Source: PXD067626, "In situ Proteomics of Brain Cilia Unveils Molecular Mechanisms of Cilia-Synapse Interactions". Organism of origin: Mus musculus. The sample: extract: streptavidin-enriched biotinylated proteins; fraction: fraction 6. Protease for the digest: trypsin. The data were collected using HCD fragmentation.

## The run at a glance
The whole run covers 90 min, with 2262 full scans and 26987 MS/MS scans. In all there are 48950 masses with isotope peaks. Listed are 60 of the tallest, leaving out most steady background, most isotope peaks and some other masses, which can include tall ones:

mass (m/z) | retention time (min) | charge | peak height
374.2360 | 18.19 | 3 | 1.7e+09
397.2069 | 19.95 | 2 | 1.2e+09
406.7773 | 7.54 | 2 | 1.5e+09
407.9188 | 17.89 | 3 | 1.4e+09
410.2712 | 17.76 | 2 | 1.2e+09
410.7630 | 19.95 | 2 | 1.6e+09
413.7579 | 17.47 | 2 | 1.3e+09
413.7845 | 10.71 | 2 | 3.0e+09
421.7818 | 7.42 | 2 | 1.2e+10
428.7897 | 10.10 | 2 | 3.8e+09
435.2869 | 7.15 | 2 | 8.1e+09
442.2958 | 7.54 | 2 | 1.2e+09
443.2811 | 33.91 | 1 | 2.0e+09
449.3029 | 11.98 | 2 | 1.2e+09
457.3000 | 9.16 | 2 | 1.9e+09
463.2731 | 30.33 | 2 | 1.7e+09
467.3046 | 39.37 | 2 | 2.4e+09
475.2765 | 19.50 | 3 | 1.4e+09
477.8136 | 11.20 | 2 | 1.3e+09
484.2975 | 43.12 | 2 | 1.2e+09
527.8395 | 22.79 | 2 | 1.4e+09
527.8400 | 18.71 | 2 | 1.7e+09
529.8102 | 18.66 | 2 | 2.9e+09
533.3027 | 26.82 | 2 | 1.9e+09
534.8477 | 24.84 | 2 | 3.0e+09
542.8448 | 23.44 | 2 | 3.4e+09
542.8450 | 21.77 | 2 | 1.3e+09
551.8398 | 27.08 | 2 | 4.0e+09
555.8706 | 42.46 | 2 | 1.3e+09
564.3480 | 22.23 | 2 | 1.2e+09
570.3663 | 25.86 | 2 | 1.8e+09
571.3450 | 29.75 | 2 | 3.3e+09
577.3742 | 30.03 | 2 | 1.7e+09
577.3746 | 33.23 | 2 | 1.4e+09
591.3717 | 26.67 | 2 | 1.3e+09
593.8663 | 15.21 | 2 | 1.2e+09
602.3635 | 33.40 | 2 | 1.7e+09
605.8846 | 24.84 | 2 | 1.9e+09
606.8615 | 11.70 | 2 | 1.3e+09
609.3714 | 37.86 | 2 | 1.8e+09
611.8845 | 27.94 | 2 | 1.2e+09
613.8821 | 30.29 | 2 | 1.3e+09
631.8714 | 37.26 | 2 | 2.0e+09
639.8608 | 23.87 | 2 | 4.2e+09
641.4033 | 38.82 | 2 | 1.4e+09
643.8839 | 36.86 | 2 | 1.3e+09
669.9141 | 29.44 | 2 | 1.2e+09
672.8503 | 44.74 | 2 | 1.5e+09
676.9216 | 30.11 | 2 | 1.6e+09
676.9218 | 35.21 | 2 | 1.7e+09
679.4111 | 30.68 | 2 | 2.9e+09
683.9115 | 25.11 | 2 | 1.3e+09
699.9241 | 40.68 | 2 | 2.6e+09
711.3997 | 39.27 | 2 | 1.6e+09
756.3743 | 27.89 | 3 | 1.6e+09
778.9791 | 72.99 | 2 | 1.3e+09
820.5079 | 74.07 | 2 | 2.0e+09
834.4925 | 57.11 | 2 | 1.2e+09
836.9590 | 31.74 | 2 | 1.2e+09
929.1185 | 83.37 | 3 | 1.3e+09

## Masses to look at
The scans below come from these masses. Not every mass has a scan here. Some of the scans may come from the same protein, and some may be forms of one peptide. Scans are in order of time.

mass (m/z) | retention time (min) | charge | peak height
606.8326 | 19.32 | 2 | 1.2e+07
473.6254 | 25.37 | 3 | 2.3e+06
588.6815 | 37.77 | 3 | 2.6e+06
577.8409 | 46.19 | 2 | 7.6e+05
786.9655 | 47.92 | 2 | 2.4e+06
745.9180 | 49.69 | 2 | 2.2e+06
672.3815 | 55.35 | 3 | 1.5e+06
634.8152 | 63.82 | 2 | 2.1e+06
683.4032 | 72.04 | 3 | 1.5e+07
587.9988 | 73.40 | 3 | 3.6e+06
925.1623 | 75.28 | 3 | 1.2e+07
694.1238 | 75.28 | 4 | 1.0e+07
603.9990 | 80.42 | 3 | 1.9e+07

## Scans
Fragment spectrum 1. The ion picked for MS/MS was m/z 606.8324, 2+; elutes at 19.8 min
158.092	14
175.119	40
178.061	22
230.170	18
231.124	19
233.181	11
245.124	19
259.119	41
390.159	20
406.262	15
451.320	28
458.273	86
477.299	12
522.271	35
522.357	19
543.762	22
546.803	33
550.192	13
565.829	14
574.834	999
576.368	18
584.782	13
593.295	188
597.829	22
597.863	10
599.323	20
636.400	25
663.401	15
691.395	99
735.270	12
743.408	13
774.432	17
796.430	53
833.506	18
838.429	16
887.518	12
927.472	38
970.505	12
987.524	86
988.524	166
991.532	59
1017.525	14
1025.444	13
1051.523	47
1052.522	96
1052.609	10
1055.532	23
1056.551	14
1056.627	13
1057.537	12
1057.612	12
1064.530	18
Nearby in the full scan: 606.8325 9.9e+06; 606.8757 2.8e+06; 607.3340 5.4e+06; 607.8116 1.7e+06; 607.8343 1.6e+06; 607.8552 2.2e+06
Suggested sequence: [TMTpro]-TAVDM[Oxidation]ISR (prob. 0.85)
From: Glycerol-3-phosphate dehydrogenase, mitochondrial (Gpd2, Q64521)
What each peak is:
| m/z | ion |
|---|---|
| 158.092 | y(1)-NH3 |
| 175.119 | y(1) |
| 245.124 | y(2)-NH3 |
| 406.262 | b(1) |
| 458.273 | y(4)-CH4SO |
| 477.299 | b(2) |
| 522.271 | y(4) |
| 574.834 | precursor-CH4SO²⁺ |
| 576.368 | b(3) |
| 597.829 | precursor-H2O²⁺ |
| 663.401 | a(4) |
| 691.395 | b(4) |
| 743.408 | y(7)-CH4SO |
| 774.432 | b(5)-CH4SO |
| 838.429 | b(5) |
| 887.518 | b(6)-CH4SO |

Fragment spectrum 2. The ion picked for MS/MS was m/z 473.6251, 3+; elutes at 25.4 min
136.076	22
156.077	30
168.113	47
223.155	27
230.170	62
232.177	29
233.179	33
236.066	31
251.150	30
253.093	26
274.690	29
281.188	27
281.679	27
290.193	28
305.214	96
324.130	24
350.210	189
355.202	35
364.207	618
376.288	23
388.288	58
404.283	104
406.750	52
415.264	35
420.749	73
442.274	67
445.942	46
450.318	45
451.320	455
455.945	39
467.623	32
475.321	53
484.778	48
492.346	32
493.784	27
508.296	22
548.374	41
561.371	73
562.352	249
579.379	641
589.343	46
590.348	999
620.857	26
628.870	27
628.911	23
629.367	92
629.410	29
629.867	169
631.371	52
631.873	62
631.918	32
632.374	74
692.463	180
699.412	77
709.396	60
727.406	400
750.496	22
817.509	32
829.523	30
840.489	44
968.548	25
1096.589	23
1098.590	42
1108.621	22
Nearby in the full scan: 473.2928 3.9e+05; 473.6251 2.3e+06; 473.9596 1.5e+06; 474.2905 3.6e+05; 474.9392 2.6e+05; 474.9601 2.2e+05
Suggested sequence: [TMTpro]-VADHIQK[TMTpro] (prob. 0.99)
From: Coatomer subunit gamma-1 (Copg1, Q9QZE5)
What each peak is:
| m/z | ion |
|---|---|
| 223.155 | internal HI-CO |
| 251.150 | internal HI |
| 253.093 | internal DH |
| 281.679 | y(2)-NH3²⁺ |
| 290.193 | y(2)²⁺ |
| 305.214 | tag ion |
| 324.130 | internal ADH |
| 355.202 | b(4)-H2O²⁺ |
| 364.207 | b(4)²⁺ |
| 376.288 | a(1) |
| 404.283 | b(1) |
| 406.750 | y(4)-NH3²⁺ |
| 415.264 | y(4)²⁺ |
| 420.749 | b(5)²⁺ |
| 451.320 | y(1) |
| 467.623 | precursor-H2O³⁺ |
| 475.321 | b(2) |
| 484.778 | b(6)²⁺ |
| 508.296 | y(6)²⁺ |
| 561.371 | y(2)-H2O |
| 562.352 | a(3) |
| 579.379 | y(2) |
| 590.348 | b(3) |
| 692.463 | y(3) |
| 699.412 | a(4) |
| 709.396 | b(4)-H2O |
| 727.406 | b(4) |
| 829.523 | y(4) |
| 840.489 | b(5) |
| 968.548 | b(6) |

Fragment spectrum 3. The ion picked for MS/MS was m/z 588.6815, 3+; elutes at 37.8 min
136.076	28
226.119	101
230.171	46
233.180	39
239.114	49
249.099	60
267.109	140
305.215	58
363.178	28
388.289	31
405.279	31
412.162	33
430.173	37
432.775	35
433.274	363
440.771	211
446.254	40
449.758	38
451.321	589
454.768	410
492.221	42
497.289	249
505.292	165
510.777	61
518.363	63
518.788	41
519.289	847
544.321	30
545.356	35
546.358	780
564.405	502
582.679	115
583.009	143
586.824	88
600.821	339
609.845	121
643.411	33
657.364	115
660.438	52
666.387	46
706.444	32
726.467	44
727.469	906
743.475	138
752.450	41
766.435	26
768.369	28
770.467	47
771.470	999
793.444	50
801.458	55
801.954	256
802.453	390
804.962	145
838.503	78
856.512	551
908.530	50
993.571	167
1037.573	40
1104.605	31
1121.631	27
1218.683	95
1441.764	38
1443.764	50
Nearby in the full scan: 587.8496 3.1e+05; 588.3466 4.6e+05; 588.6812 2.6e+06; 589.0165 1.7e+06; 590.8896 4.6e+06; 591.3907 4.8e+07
Suggested sequence: [TMTpro]-QLPQHEYLK[TMTpro] (prob. 0.99)
From: Pre-mRNA-processing-splicing factor 8 (Prpf8, Q99PV0)
What each peak is:
| m/z | ion |
|---|---|
| 136.076 | immonium Y |
| 226.119 | internal PQ |
| 239.114 | internal HE-CO |
| 249.099 | internal HE-H2O |
| 267.109 | internal HE |
| 305.215 | tag ion |
| 363.178 | internal PQH |
| 405.279 | a(1) |
| 412.162 | internal HEY-H2O |
| 430.173 | internal HEY |
| 433.274 | b(1) |
| 446.254 | b(5)-NH3²⁺ |
| 451.321 | y(1) |
| 454.768 | b(5)²⁺ |
| 492.221 | internal PQHE |
| 497.289 | y(5)²⁺ |
| 510.777 | b(6)-NH3²⁺ |
| 518.363 | a(2) |
| 519.289 | b(6)²⁺ |
| 546.358 | b(2) |
| 564.405 | y(2) |
| 582.679 | precursor-H2O³⁺ |
| 583.009 | precursor-NH3³⁺ |
| 600.821 | b(7)²⁺ |
| 609.845 | y(7)²⁺ |
| 643.411 | b(3) |
| 657.364 | b(8)²⁺ |
| 666.387 | y(8)²⁺ |
| 727.469 | y(3) |
| 743.475 | a(4) |
| 768.369 | internal PQHEYL |
| 771.470 | b(4) |
| 838.503 | y(4)-H2O |
| 856.512 | y(4) |
| 908.530 | b(5) |
| 993.571 | y(5) |
| 1037.573 | b(6) |
| 1104.605 | y(6)-NH3 |
| 1121.631 | y(6) |
| 1218.683 | y(7) |

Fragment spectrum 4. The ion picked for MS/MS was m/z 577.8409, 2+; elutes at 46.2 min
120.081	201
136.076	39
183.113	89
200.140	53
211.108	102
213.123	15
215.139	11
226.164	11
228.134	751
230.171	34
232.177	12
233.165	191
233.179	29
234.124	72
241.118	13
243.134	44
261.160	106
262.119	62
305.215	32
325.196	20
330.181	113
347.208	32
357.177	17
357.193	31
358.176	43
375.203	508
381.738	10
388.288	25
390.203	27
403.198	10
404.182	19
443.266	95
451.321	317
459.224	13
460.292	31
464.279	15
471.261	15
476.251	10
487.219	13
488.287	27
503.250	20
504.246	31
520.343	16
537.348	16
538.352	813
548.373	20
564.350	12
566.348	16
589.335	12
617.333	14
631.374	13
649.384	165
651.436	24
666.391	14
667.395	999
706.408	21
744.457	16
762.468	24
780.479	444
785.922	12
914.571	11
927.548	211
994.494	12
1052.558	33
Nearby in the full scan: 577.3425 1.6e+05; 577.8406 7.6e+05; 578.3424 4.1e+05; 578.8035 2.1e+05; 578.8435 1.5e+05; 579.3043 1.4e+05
Suggested sequence: LNFLESK[TMTpro] (prob. 0.98)
From: AMP deaminase 3 (Ampd3, O08739)
What each peak is:
| m/z | ion |
|---|---|
| 120.081 | immonium F |
| 200.140 | a(2) |
| 211.108 | b(2)-NH3 |
| 215.139 | internal LE-CO |
| 228.134 | b(2) |
| 233.165 | internal FL-CO |
| 234.124 | internal NF-CO |
| 243.134 | internal LE |
| 261.160 | internal FL |
| 262.119 | internal NF |
| 305.215 | tag ion |
| 347.208 | a(3) |
| 357.193 | b(3)-H2O |
| 358.176 | b(3)-NH3 |
| 375.203 | b(3) |
| 381.738 | y(4)-H2O²⁺ |
| 390.203 | internal FLE |
| 451.321 | y(1) |
| 460.292 | a(4) |
| 464.279 | y(5)²⁺ |
| 471.261 | b(4)-NH3 |
| 488.287 | b(4) |
| 504.246 | internal NFLE |
| 520.343 | y(2)-H2O |
| 538.352 | y(2) |
| 589.335 | a(5) |
| 617.333 | b(5) |
| 649.384 | y(3)-H2O |
| 667.395 | y(3) |
| 762.468 | y(4)-H2O |
| 780.479 | y(4) |
| 927.548 | y(5) |

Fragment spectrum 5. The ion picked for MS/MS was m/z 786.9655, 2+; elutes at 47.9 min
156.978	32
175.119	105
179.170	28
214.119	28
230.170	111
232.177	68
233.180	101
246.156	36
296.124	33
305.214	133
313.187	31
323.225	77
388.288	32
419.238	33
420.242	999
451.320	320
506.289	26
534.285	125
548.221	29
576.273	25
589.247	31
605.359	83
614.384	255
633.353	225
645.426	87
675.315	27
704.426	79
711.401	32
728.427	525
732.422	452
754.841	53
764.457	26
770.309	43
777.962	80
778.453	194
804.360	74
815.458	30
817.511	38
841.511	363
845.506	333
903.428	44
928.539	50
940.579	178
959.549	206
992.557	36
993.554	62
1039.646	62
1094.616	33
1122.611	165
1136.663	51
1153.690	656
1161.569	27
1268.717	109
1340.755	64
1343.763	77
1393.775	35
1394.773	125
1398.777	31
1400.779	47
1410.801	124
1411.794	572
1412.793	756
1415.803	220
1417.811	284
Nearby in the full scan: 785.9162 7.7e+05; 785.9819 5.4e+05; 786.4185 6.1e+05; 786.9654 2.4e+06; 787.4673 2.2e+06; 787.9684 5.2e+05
Suggested sequence: [TMTpro]-N[Deamidated]NVVINYK[TMTpro] (prob. 0.99)
From: Pre-mRNA-processing-splicing factor 8 (Prpf8, Q99PV0)
What each peak is:
| m/z | ion |
|---|---|
| 214.119 | internal NV |
| 305.214 | tag ion |
| 313.187 | internal NVV |
| 420.242 | b(1) |
| 451.320 | y(1) |
| 506.289 | a(2) |
| 534.285 | b(2) |
| 605.359 | a(3) |
| 614.384 | y(2) |
| 633.353 | b(3) |
| 704.426 | a(4) |
| 711.401 | y(3)-NH3 |
| 728.427 | y(3) |
| 732.422 | b(4) |
| 777.962 | precursor-H2O²⁺ |
| 778.453 | precursor-NH3²⁺ |
| 817.511 | a(5) |
| 841.511 | y(4) |
| 845.506 | b(5) |
| 940.579 | y(5) |
| 959.549 | b(6) |
| 1039.646 | y(6) |
| 1094.616 | a(7) |
| 1122.611 | b(7) |
| 1136.663 | y(7)-NH3 |
| 1153.690 | y(7) |

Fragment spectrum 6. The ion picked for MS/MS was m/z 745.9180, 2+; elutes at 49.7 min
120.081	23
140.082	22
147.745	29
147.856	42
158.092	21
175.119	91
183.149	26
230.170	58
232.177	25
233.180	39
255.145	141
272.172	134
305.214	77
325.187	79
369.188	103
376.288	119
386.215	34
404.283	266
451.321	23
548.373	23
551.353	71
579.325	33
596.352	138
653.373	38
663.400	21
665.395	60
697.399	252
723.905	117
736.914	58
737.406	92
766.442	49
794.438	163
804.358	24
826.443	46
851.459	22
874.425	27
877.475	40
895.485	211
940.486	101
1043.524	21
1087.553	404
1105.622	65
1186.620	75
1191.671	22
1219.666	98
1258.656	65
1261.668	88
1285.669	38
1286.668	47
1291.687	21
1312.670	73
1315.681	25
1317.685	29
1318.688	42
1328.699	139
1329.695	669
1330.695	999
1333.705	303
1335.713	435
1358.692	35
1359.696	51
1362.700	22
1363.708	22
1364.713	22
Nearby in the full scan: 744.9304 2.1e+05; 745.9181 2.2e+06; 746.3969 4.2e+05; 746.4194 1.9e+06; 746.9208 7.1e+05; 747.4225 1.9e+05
Suggested sequence: [TMTpro]-VFNETPINPR (prob. 0.99)
From: Coatomer subunit gamma-1 (Copg1, Q9QZE5)
What each peak is:
| m/z | ion |
|---|---|
| 120.081 | immonium F |
| 158.092 | y(1)-NH3 |
| 175.119 | y(1) |
| 255.145 | y(2)-NH3 |
| 272.172 | y(2) |
| 305.214 | tag ion |
| 325.187 | internal PIN |
| 369.188 | y(3)-NH3 |
| 376.288 | a(1) |
| 386.215 | y(3) |
| 404.283 | b(1) |
| 551.353 | b(2) |
| 579.325 | y(5)-NH3 |
| 596.352 | y(5) |
| 665.395 | b(3) |
| 697.399 | y(6) |
| 736.914 | precursor-H2O²⁺ |
| 737.406 | precursor-NH3²⁺ |
| 766.442 | a(4) |
| 794.438 | b(4) |
| 826.443 | y(7) |
| 877.475 | b(5)-H2O |
| 895.485 | b(5) |
| 940.486 | y(8) |
| 1087.553 | y(9) |
| 1105.622 | b(7) |
| 1191.671 | a(8) |
| 1219.666 | b(8) |

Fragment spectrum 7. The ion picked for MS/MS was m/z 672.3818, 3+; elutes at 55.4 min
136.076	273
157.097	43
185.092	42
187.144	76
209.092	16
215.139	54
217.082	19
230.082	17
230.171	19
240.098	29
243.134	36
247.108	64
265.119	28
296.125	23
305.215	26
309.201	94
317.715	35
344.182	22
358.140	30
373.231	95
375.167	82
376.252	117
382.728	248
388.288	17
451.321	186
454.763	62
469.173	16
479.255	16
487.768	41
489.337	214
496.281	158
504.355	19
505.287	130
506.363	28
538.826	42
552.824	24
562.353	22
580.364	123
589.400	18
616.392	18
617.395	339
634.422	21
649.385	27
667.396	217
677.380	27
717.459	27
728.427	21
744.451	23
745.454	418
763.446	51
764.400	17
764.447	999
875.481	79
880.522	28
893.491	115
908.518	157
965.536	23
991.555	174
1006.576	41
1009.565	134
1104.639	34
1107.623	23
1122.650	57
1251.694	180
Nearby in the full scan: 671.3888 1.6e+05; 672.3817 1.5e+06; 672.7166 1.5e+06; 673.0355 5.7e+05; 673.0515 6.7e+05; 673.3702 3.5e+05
Suggested sequence: [TMTpro]-ALQQYTLEPSEK[TMTpro] (prob. 0.99)
From: Coatomer subunit gamma-1 (Copg1, Q9QZE5)
What each peak is:
| m/z | ion |
|---|---|
| 136.076 | immonium Y |
| 157.097 | internal PS-CO |
| 185.092 | internal PS |
| 187.144 | internal TL-CO |
| 215.139 | internal TL |
| 217.082 | internal SE |
| 243.134 | internal LE |
| 247.108 | internal YT-H2O |
| 265.119 | internal YT |
| 305.215 | tag ion |
| 344.182 | internal TLE |
| 376.252 | b(1) |
| 382.728 | y(4)²⁺ |
| 451.321 | y(1) |
| 489.337 | b(2) |
| 562.353 | y(2)-H2O |
| 580.364 | y(2) |
| 589.400 | a(3) |
| 617.395 | b(3) |
| 649.385 | y(3)-H2O |
| 667.396 | y(3) |
| 717.459 | a(4) |
| 728.427 | b(4)-NH3 |
| 745.454 | b(4) |
| 764.447 | y(4) |
| 875.481 | y(5)-H2O |
| 880.522 | a(5) |
| 893.491 | y(5) |
| 908.518 | b(5) |
| 991.555 | b(6)-H2O |
| 1006.576 | y(6) |
| 1009.565 | b(6) |
| 1104.639 | b(7)-H2O |
| 1107.623 | y(7) |
| 1122.650 | b(7) |
| 1251.694 | b(8) |

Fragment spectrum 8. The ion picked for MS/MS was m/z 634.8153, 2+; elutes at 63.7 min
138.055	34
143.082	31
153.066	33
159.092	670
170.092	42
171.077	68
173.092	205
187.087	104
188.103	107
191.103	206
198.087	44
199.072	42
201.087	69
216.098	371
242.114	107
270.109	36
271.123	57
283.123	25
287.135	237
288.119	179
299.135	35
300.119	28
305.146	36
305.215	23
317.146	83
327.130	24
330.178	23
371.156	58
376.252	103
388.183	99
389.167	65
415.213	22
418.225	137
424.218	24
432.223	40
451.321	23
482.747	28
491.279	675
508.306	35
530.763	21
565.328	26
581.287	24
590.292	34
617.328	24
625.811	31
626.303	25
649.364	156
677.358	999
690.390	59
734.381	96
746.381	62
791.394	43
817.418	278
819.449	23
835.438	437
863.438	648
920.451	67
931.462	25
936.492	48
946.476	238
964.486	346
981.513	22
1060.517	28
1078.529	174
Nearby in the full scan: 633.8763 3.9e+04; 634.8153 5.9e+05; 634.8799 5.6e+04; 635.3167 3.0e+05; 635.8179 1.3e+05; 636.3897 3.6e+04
Suggested sequence: [TMTpro]-ADWWTNTA (prob. 0.99)
From: Pre-mRNA-processing-splicing factor 8 (Prpf8, Q99PV0)
What each peak is:
| m/z | ion |
|---|---|
| 159.092 | immonium W |
| 173.092 | y(2)-H2O |
| 188.103 | internal TN-CO |
| 191.103 | y(2) |
| 198.087 | internal TN-H2O |
| 216.098 | internal TN |
| 287.135 | y(3)-H2O |
| 288.119 | y(3)-NH3 |
| 299.135 | internal TNT-H2O |
| 305.146 | y(3) |
| 305.215 | tag ion |
| 317.146 | internal TNT |
| 376.252 | b(1) |
| 388.183 | y(4)-H2O |
| 389.167 | y(4)-NH3 |
| 491.279 | b(2) |
| 625.811 | precursor-H2O²⁺ |
| 626.303 | precursor-NH3²⁺ |
| 649.364 | a(3) |
| 677.358 | b(3) |
| 835.438 | a(4) |
| 863.438 | b(4) |
| 936.492 | a(5) |
| 946.476 | b(5)-H2O |
| 964.486 | b(5) |
| 1060.517 | b(6)-H2O |
| 1078.529 | b(6) |

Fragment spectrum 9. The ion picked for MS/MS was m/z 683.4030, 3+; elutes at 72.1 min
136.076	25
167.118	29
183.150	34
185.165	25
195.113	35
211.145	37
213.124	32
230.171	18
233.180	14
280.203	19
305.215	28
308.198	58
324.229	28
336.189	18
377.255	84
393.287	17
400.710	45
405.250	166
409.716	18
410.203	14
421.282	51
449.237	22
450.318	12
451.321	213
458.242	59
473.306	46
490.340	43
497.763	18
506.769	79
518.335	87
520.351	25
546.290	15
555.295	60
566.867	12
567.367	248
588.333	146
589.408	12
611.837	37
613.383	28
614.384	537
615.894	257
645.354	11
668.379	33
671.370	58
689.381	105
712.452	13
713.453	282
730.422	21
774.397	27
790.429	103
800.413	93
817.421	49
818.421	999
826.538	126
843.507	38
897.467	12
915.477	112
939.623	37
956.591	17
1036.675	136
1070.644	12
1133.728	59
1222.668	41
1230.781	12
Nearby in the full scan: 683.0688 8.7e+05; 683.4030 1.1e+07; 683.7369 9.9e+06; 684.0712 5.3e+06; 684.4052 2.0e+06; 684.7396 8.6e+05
Suggested sequence: [TMTpro]-PADTEPPPLLVYK[TMTpro] (prob. 0.99)
From: Pre-mRNA-processing-splicing factor 8 (Prpf8, Q99PV0)
What each peak is:
| m/z | ion |
|---|---|
| 136.076 | immonium Y |
| 167.118 | internal PP-CO |
| 183.150 | internal PL-CO |
| 195.113 | internal PP |
| 211.145 | internal PL |
| 305.215 | tag ion |
| 308.198 | internal PPL |
| 324.229 | internal PLL |
| 405.250 | internal PPPL |
| 421.282 | internal PPLL |
| 451.321 | y(1) |
| 473.306 | b(2) |
| 518.335 | internal PPPLL |
| 520.351 | internal PPLLV |
| 567.367 | y(7)²⁺ |
| 588.333 | b(3) |
| 614.384 | y(2) |
| 615.894 | y(8)²⁺ |
| 671.370 | b(4)-H2O |
| 689.381 | b(4) |
| 713.453 | y(3) |
| 790.429 | a(5) |
| 800.413 | b(5)-H2O |
| 818.421 | b(5) |
| 826.538 | y(4) |
| 897.467 | b(6)-H2O |
| 915.477 | b(6) |
| 939.623 | y(5) |
| 1036.675 | y(6) |
| 1133.728 | y(7) |
| 1222.668 | b(9) |
| 1230.781 | y(8) |

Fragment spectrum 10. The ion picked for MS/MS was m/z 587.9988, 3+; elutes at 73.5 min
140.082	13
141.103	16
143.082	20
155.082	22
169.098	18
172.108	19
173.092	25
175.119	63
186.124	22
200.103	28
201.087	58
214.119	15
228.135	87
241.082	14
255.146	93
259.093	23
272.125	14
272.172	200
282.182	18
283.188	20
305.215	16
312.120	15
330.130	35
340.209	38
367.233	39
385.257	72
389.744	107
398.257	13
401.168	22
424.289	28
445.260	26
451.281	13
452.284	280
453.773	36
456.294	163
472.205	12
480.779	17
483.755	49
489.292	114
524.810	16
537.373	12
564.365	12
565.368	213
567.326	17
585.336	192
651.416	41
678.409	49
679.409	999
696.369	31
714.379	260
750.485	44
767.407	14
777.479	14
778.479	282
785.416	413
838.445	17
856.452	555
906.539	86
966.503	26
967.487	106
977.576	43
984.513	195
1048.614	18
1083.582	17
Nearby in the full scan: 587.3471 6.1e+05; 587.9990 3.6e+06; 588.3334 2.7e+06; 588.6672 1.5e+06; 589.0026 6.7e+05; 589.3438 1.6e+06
Suggested sequence: [TMTpro]-FLNVQAAEEALPR (prob. 0.99)
From: Glycerol-3-phosphate dehydrogenase, mitochondrial (Gpd2, Q64521)
What each peak is:
| m/z | ion |
|---|---|
| 143.082 | internal AA |
| 172.108 | internal QA-CO |
| 173.092 | internal AE-CO |
| 175.119 | y(1) |
| 186.124 | internal NV-CO |
| 200.103 | internal QA |
| 201.087 | internal AE |
| 214.119 | internal NV |
| 228.135 | internal LN |
| 241.082 | internal EE-H2O |
| 255.146 | y(2)-NH3 |
| 259.093 | internal EE |
| 272.125 | internal AAE |
| 272.172 | y(2) |
| 282.182 | internal ALP |
| 305.215 | tag ion |
| 312.120 | internal AEE-H2O |
| 330.130 | internal AEE |
| 385.257 | y(3) |
| 401.168 | internal AAEE |
| 424.289 | a(1) |
| 452.284 | b(1) |
| 456.294 | y(4) |
| 483.755 | y(9)-H2O²⁺ |
| 537.373 | a(2) |
| 565.368 | b(2) |
| 567.326 | y(5)-H2O |
| 585.336 | y(5) |
| 651.416 | a(3) |
| 679.409 | b(3) |
| 696.369 | y(6)-H2O |
| 714.379 | y(6) |
| 750.485 | a(4) |
| 767.407 | y(7)-H2O |
| 778.479 | b(4) |
| 785.416 | y(7) |
| 838.445 | y(8)-H2O |
| 856.452 | y(8) |
| 906.539 | b(5) |
| 966.503 | y(9)-H2O |
| 967.487 | y(9)-NH3 |
| 977.576 | b(6) |
| 984.513 | y(9) |
| 1048.614 | b(7) |
| 1083.582 | y(10) |

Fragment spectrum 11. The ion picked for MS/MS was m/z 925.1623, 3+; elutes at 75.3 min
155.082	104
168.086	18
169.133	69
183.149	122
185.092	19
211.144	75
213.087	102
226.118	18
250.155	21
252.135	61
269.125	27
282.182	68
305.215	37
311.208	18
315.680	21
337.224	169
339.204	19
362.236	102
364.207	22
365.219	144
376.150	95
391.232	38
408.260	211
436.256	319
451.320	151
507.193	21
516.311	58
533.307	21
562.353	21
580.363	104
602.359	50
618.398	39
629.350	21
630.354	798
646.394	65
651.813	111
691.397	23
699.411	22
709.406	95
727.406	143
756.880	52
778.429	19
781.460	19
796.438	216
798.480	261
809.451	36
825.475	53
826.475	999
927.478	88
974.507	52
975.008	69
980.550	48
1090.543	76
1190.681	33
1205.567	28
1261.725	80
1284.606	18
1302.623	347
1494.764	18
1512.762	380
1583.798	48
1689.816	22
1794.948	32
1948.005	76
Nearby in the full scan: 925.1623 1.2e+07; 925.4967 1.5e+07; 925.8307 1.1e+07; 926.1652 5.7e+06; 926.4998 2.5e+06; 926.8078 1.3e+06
Suggested sequence: [TMTpro]-GPGNPVPGPLAPLPDYMSEEK[TMTpro] (prob. 0.99)
From: Pre-mRNA-processing-splicing factor 8 (Prpf8, Q99PV0)
What each peak is:
| m/z | ion |
|---|---|
| 155.082 | internal PG |
| 183.149 | internal PL-CO |
| 185.092 | internal PD-CO |
| 211.144 | internal PL |
| 213.087 | internal PD |
| 252.135 | internal PGP |
| 269.125 | internal PGN |
| 282.182 | internal PLA |
| 305.215 | tag ion |
| 339.204 | internal GPLA |
| 362.236 | b(1) |
| 365.219 | internal PGPL |
| 376.150 | internal PDY |
| 436.256 | internal PGPLA |
| 451.320 | y(1) |
| 507.193 | internal PDYM |
| 516.311 | b(3) |
| 533.307 | internal PGPLAP |
| 562.353 | y(2)-H2O |
| 580.363 | y(2) |
| 602.359 | a(4) |
| 630.354 | b(4) |
| 651.813 | y(8)²⁺ |
| 691.397 | y(3)-H2O |
| 699.411 | a(5) |
| 709.406 | y(3) |
| 727.406 | b(5) |
| 756.880 | y(10)²⁺ |
| 778.429 | y(4)-H2O |
| 796.438 | y(4) |
| 798.480 | a(6) |
| 809.451 | b(6)-NH3 |
| 826.475 | b(6) |
| 927.478 | y(5) |
| 974.507 | y(15)²⁺ |
| 975.008 | y(15)²⁺ iso1 |
| 980.550 | b(8) |
| 1090.543 | y(6) |
| 1190.681 | b(10) |
| 1205.567 | y(7) |
| 1261.725 | b(11) |
| 1284.606 | y(8)-H2O |
| 1302.623 | y(8) |
| 1512.762 | y(10) |
| 1583.798 | y(11) |
| 1948.005 | y(15) |

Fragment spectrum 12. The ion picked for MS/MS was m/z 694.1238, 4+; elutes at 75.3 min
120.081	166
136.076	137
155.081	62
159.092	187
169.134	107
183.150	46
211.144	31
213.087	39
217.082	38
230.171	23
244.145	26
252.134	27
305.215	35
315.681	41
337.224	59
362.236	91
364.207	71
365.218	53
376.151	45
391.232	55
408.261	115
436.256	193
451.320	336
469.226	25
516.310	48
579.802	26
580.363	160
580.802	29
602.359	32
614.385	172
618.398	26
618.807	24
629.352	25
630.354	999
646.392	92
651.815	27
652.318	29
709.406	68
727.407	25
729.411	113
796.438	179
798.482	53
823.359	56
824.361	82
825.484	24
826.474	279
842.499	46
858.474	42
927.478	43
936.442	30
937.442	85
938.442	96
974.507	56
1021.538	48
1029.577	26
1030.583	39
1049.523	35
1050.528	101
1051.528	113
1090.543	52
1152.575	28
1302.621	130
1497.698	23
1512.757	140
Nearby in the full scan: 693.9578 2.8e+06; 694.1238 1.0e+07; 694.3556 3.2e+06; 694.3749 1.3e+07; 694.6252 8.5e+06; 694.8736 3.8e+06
The same neutral mass as scan 11, in a different charge state and at about the same time. The peaks in common include that scan's y(3), y(4), y(5), y(6), y(8), y(8)²⁺, y(10) and y(15)²⁺.
Suggested sequence: [TMTpro]-GPGNPVPGPLAPLPDYMSEEK[TMTpro] (prob. 0.99)
From: Pre-mRNA-processing-splicing factor 8 (Prpf8, Q99PV0)
What each peak is:
| m/z | ion |
|---|---|
| 136.076 | immonium Y |
| 155.081 | internal PG |
| 183.150 | internal PL-CO |
| 211.144 | internal PL |
| 213.087 | internal PD |
| 217.082 | internal SE |
| 252.134 | internal PGP |
| 305.215 | tag ion |
| 362.236 | b(1) |
| 365.218 | internal PGPL |
| 376.151 | internal PDY |
| 436.256 | internal PGPLA |
| 451.320 | y(1) |
| 516.310 | b(3) |
| 580.363 | y(2) |
| 602.359 | a(4) |
| 630.354 | b(4) |
| 651.815 | y(8)²⁺ |
| 652.318 | y(8)²⁺ iso1 |
| 709.406 | y(3) |
| 727.407 | b(5) |
| 796.438 | y(4) |
| 798.482 | a(6) |
| 826.474 | b(6) |
| 927.478 | y(5) |
| 974.507 | y(15)²⁺ |
| 1090.543 | y(6) |
| 1302.621 | y(8) |
| 1512.757 | y(10) |

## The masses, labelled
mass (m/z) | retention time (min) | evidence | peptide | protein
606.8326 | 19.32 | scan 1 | [TMTpro]-TAVDM[Oxidation]ISR | Gpd2
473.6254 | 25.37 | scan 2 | [TMTpro]-VADHIQK[TMTpro] | Copg1
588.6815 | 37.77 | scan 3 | [TMTpro]-QLPQHEYLK[TMTpro] | Prpf8
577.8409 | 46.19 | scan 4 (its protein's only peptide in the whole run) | LNFLESK[TMTpro] | Ampd3 (rests on one peptide)
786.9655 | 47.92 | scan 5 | [TMTpro]-N[Deamidated]NVVINYK[TMTpro] | Prpf8
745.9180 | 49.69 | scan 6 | [TMTpro]-VFNETPINPR | Copg1
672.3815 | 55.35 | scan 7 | [TMTpro]-ALQQYTLEPSEK[TMTpro] | Copg1
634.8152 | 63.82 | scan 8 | [TMTpro]-ADWWTNTA | Prpf8
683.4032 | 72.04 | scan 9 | [TMTpro]-PADTEPPPLLVYK[TMTpro] | Prpf8
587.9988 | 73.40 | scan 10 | [TMTpro]-FLNVQAAEEALPR | Gpd2
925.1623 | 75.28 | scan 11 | [TMTpro]-GPGNPVPGPLAPLPDYMSEEK[TMTpro] | Prpf8
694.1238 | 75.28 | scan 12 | [TMTpro]-GPGNPVPGPLAPLPDYMSEEK[TMTpro] | Prpf8
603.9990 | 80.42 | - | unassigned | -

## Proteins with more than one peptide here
- Scans 1 and 10: 2 peptides of Glycerol-3-phosphate dehydrogenase, mitochondrial (Gpd2, Q64521). These scans cover residues 547-554 and 560-572 of its 727 residues.
- Scans 2, 6 and 7: 3 peptides of Coatomer subunit gamma-1 (Copg1, Q9QZE5). These scans cover residues 33-42, 561-572 and 760-766 of its 874 residues.
- Scans 3, 5, 8, 9, 11 and 12: 5 peptides of Pre-mRNA-processing-splicing factor 8 (Prpf8, Q99PV0). These scans cover residues 9-29, 747-754, 942-954, 1013-1020 and 2162-2170 of its 2335 residues.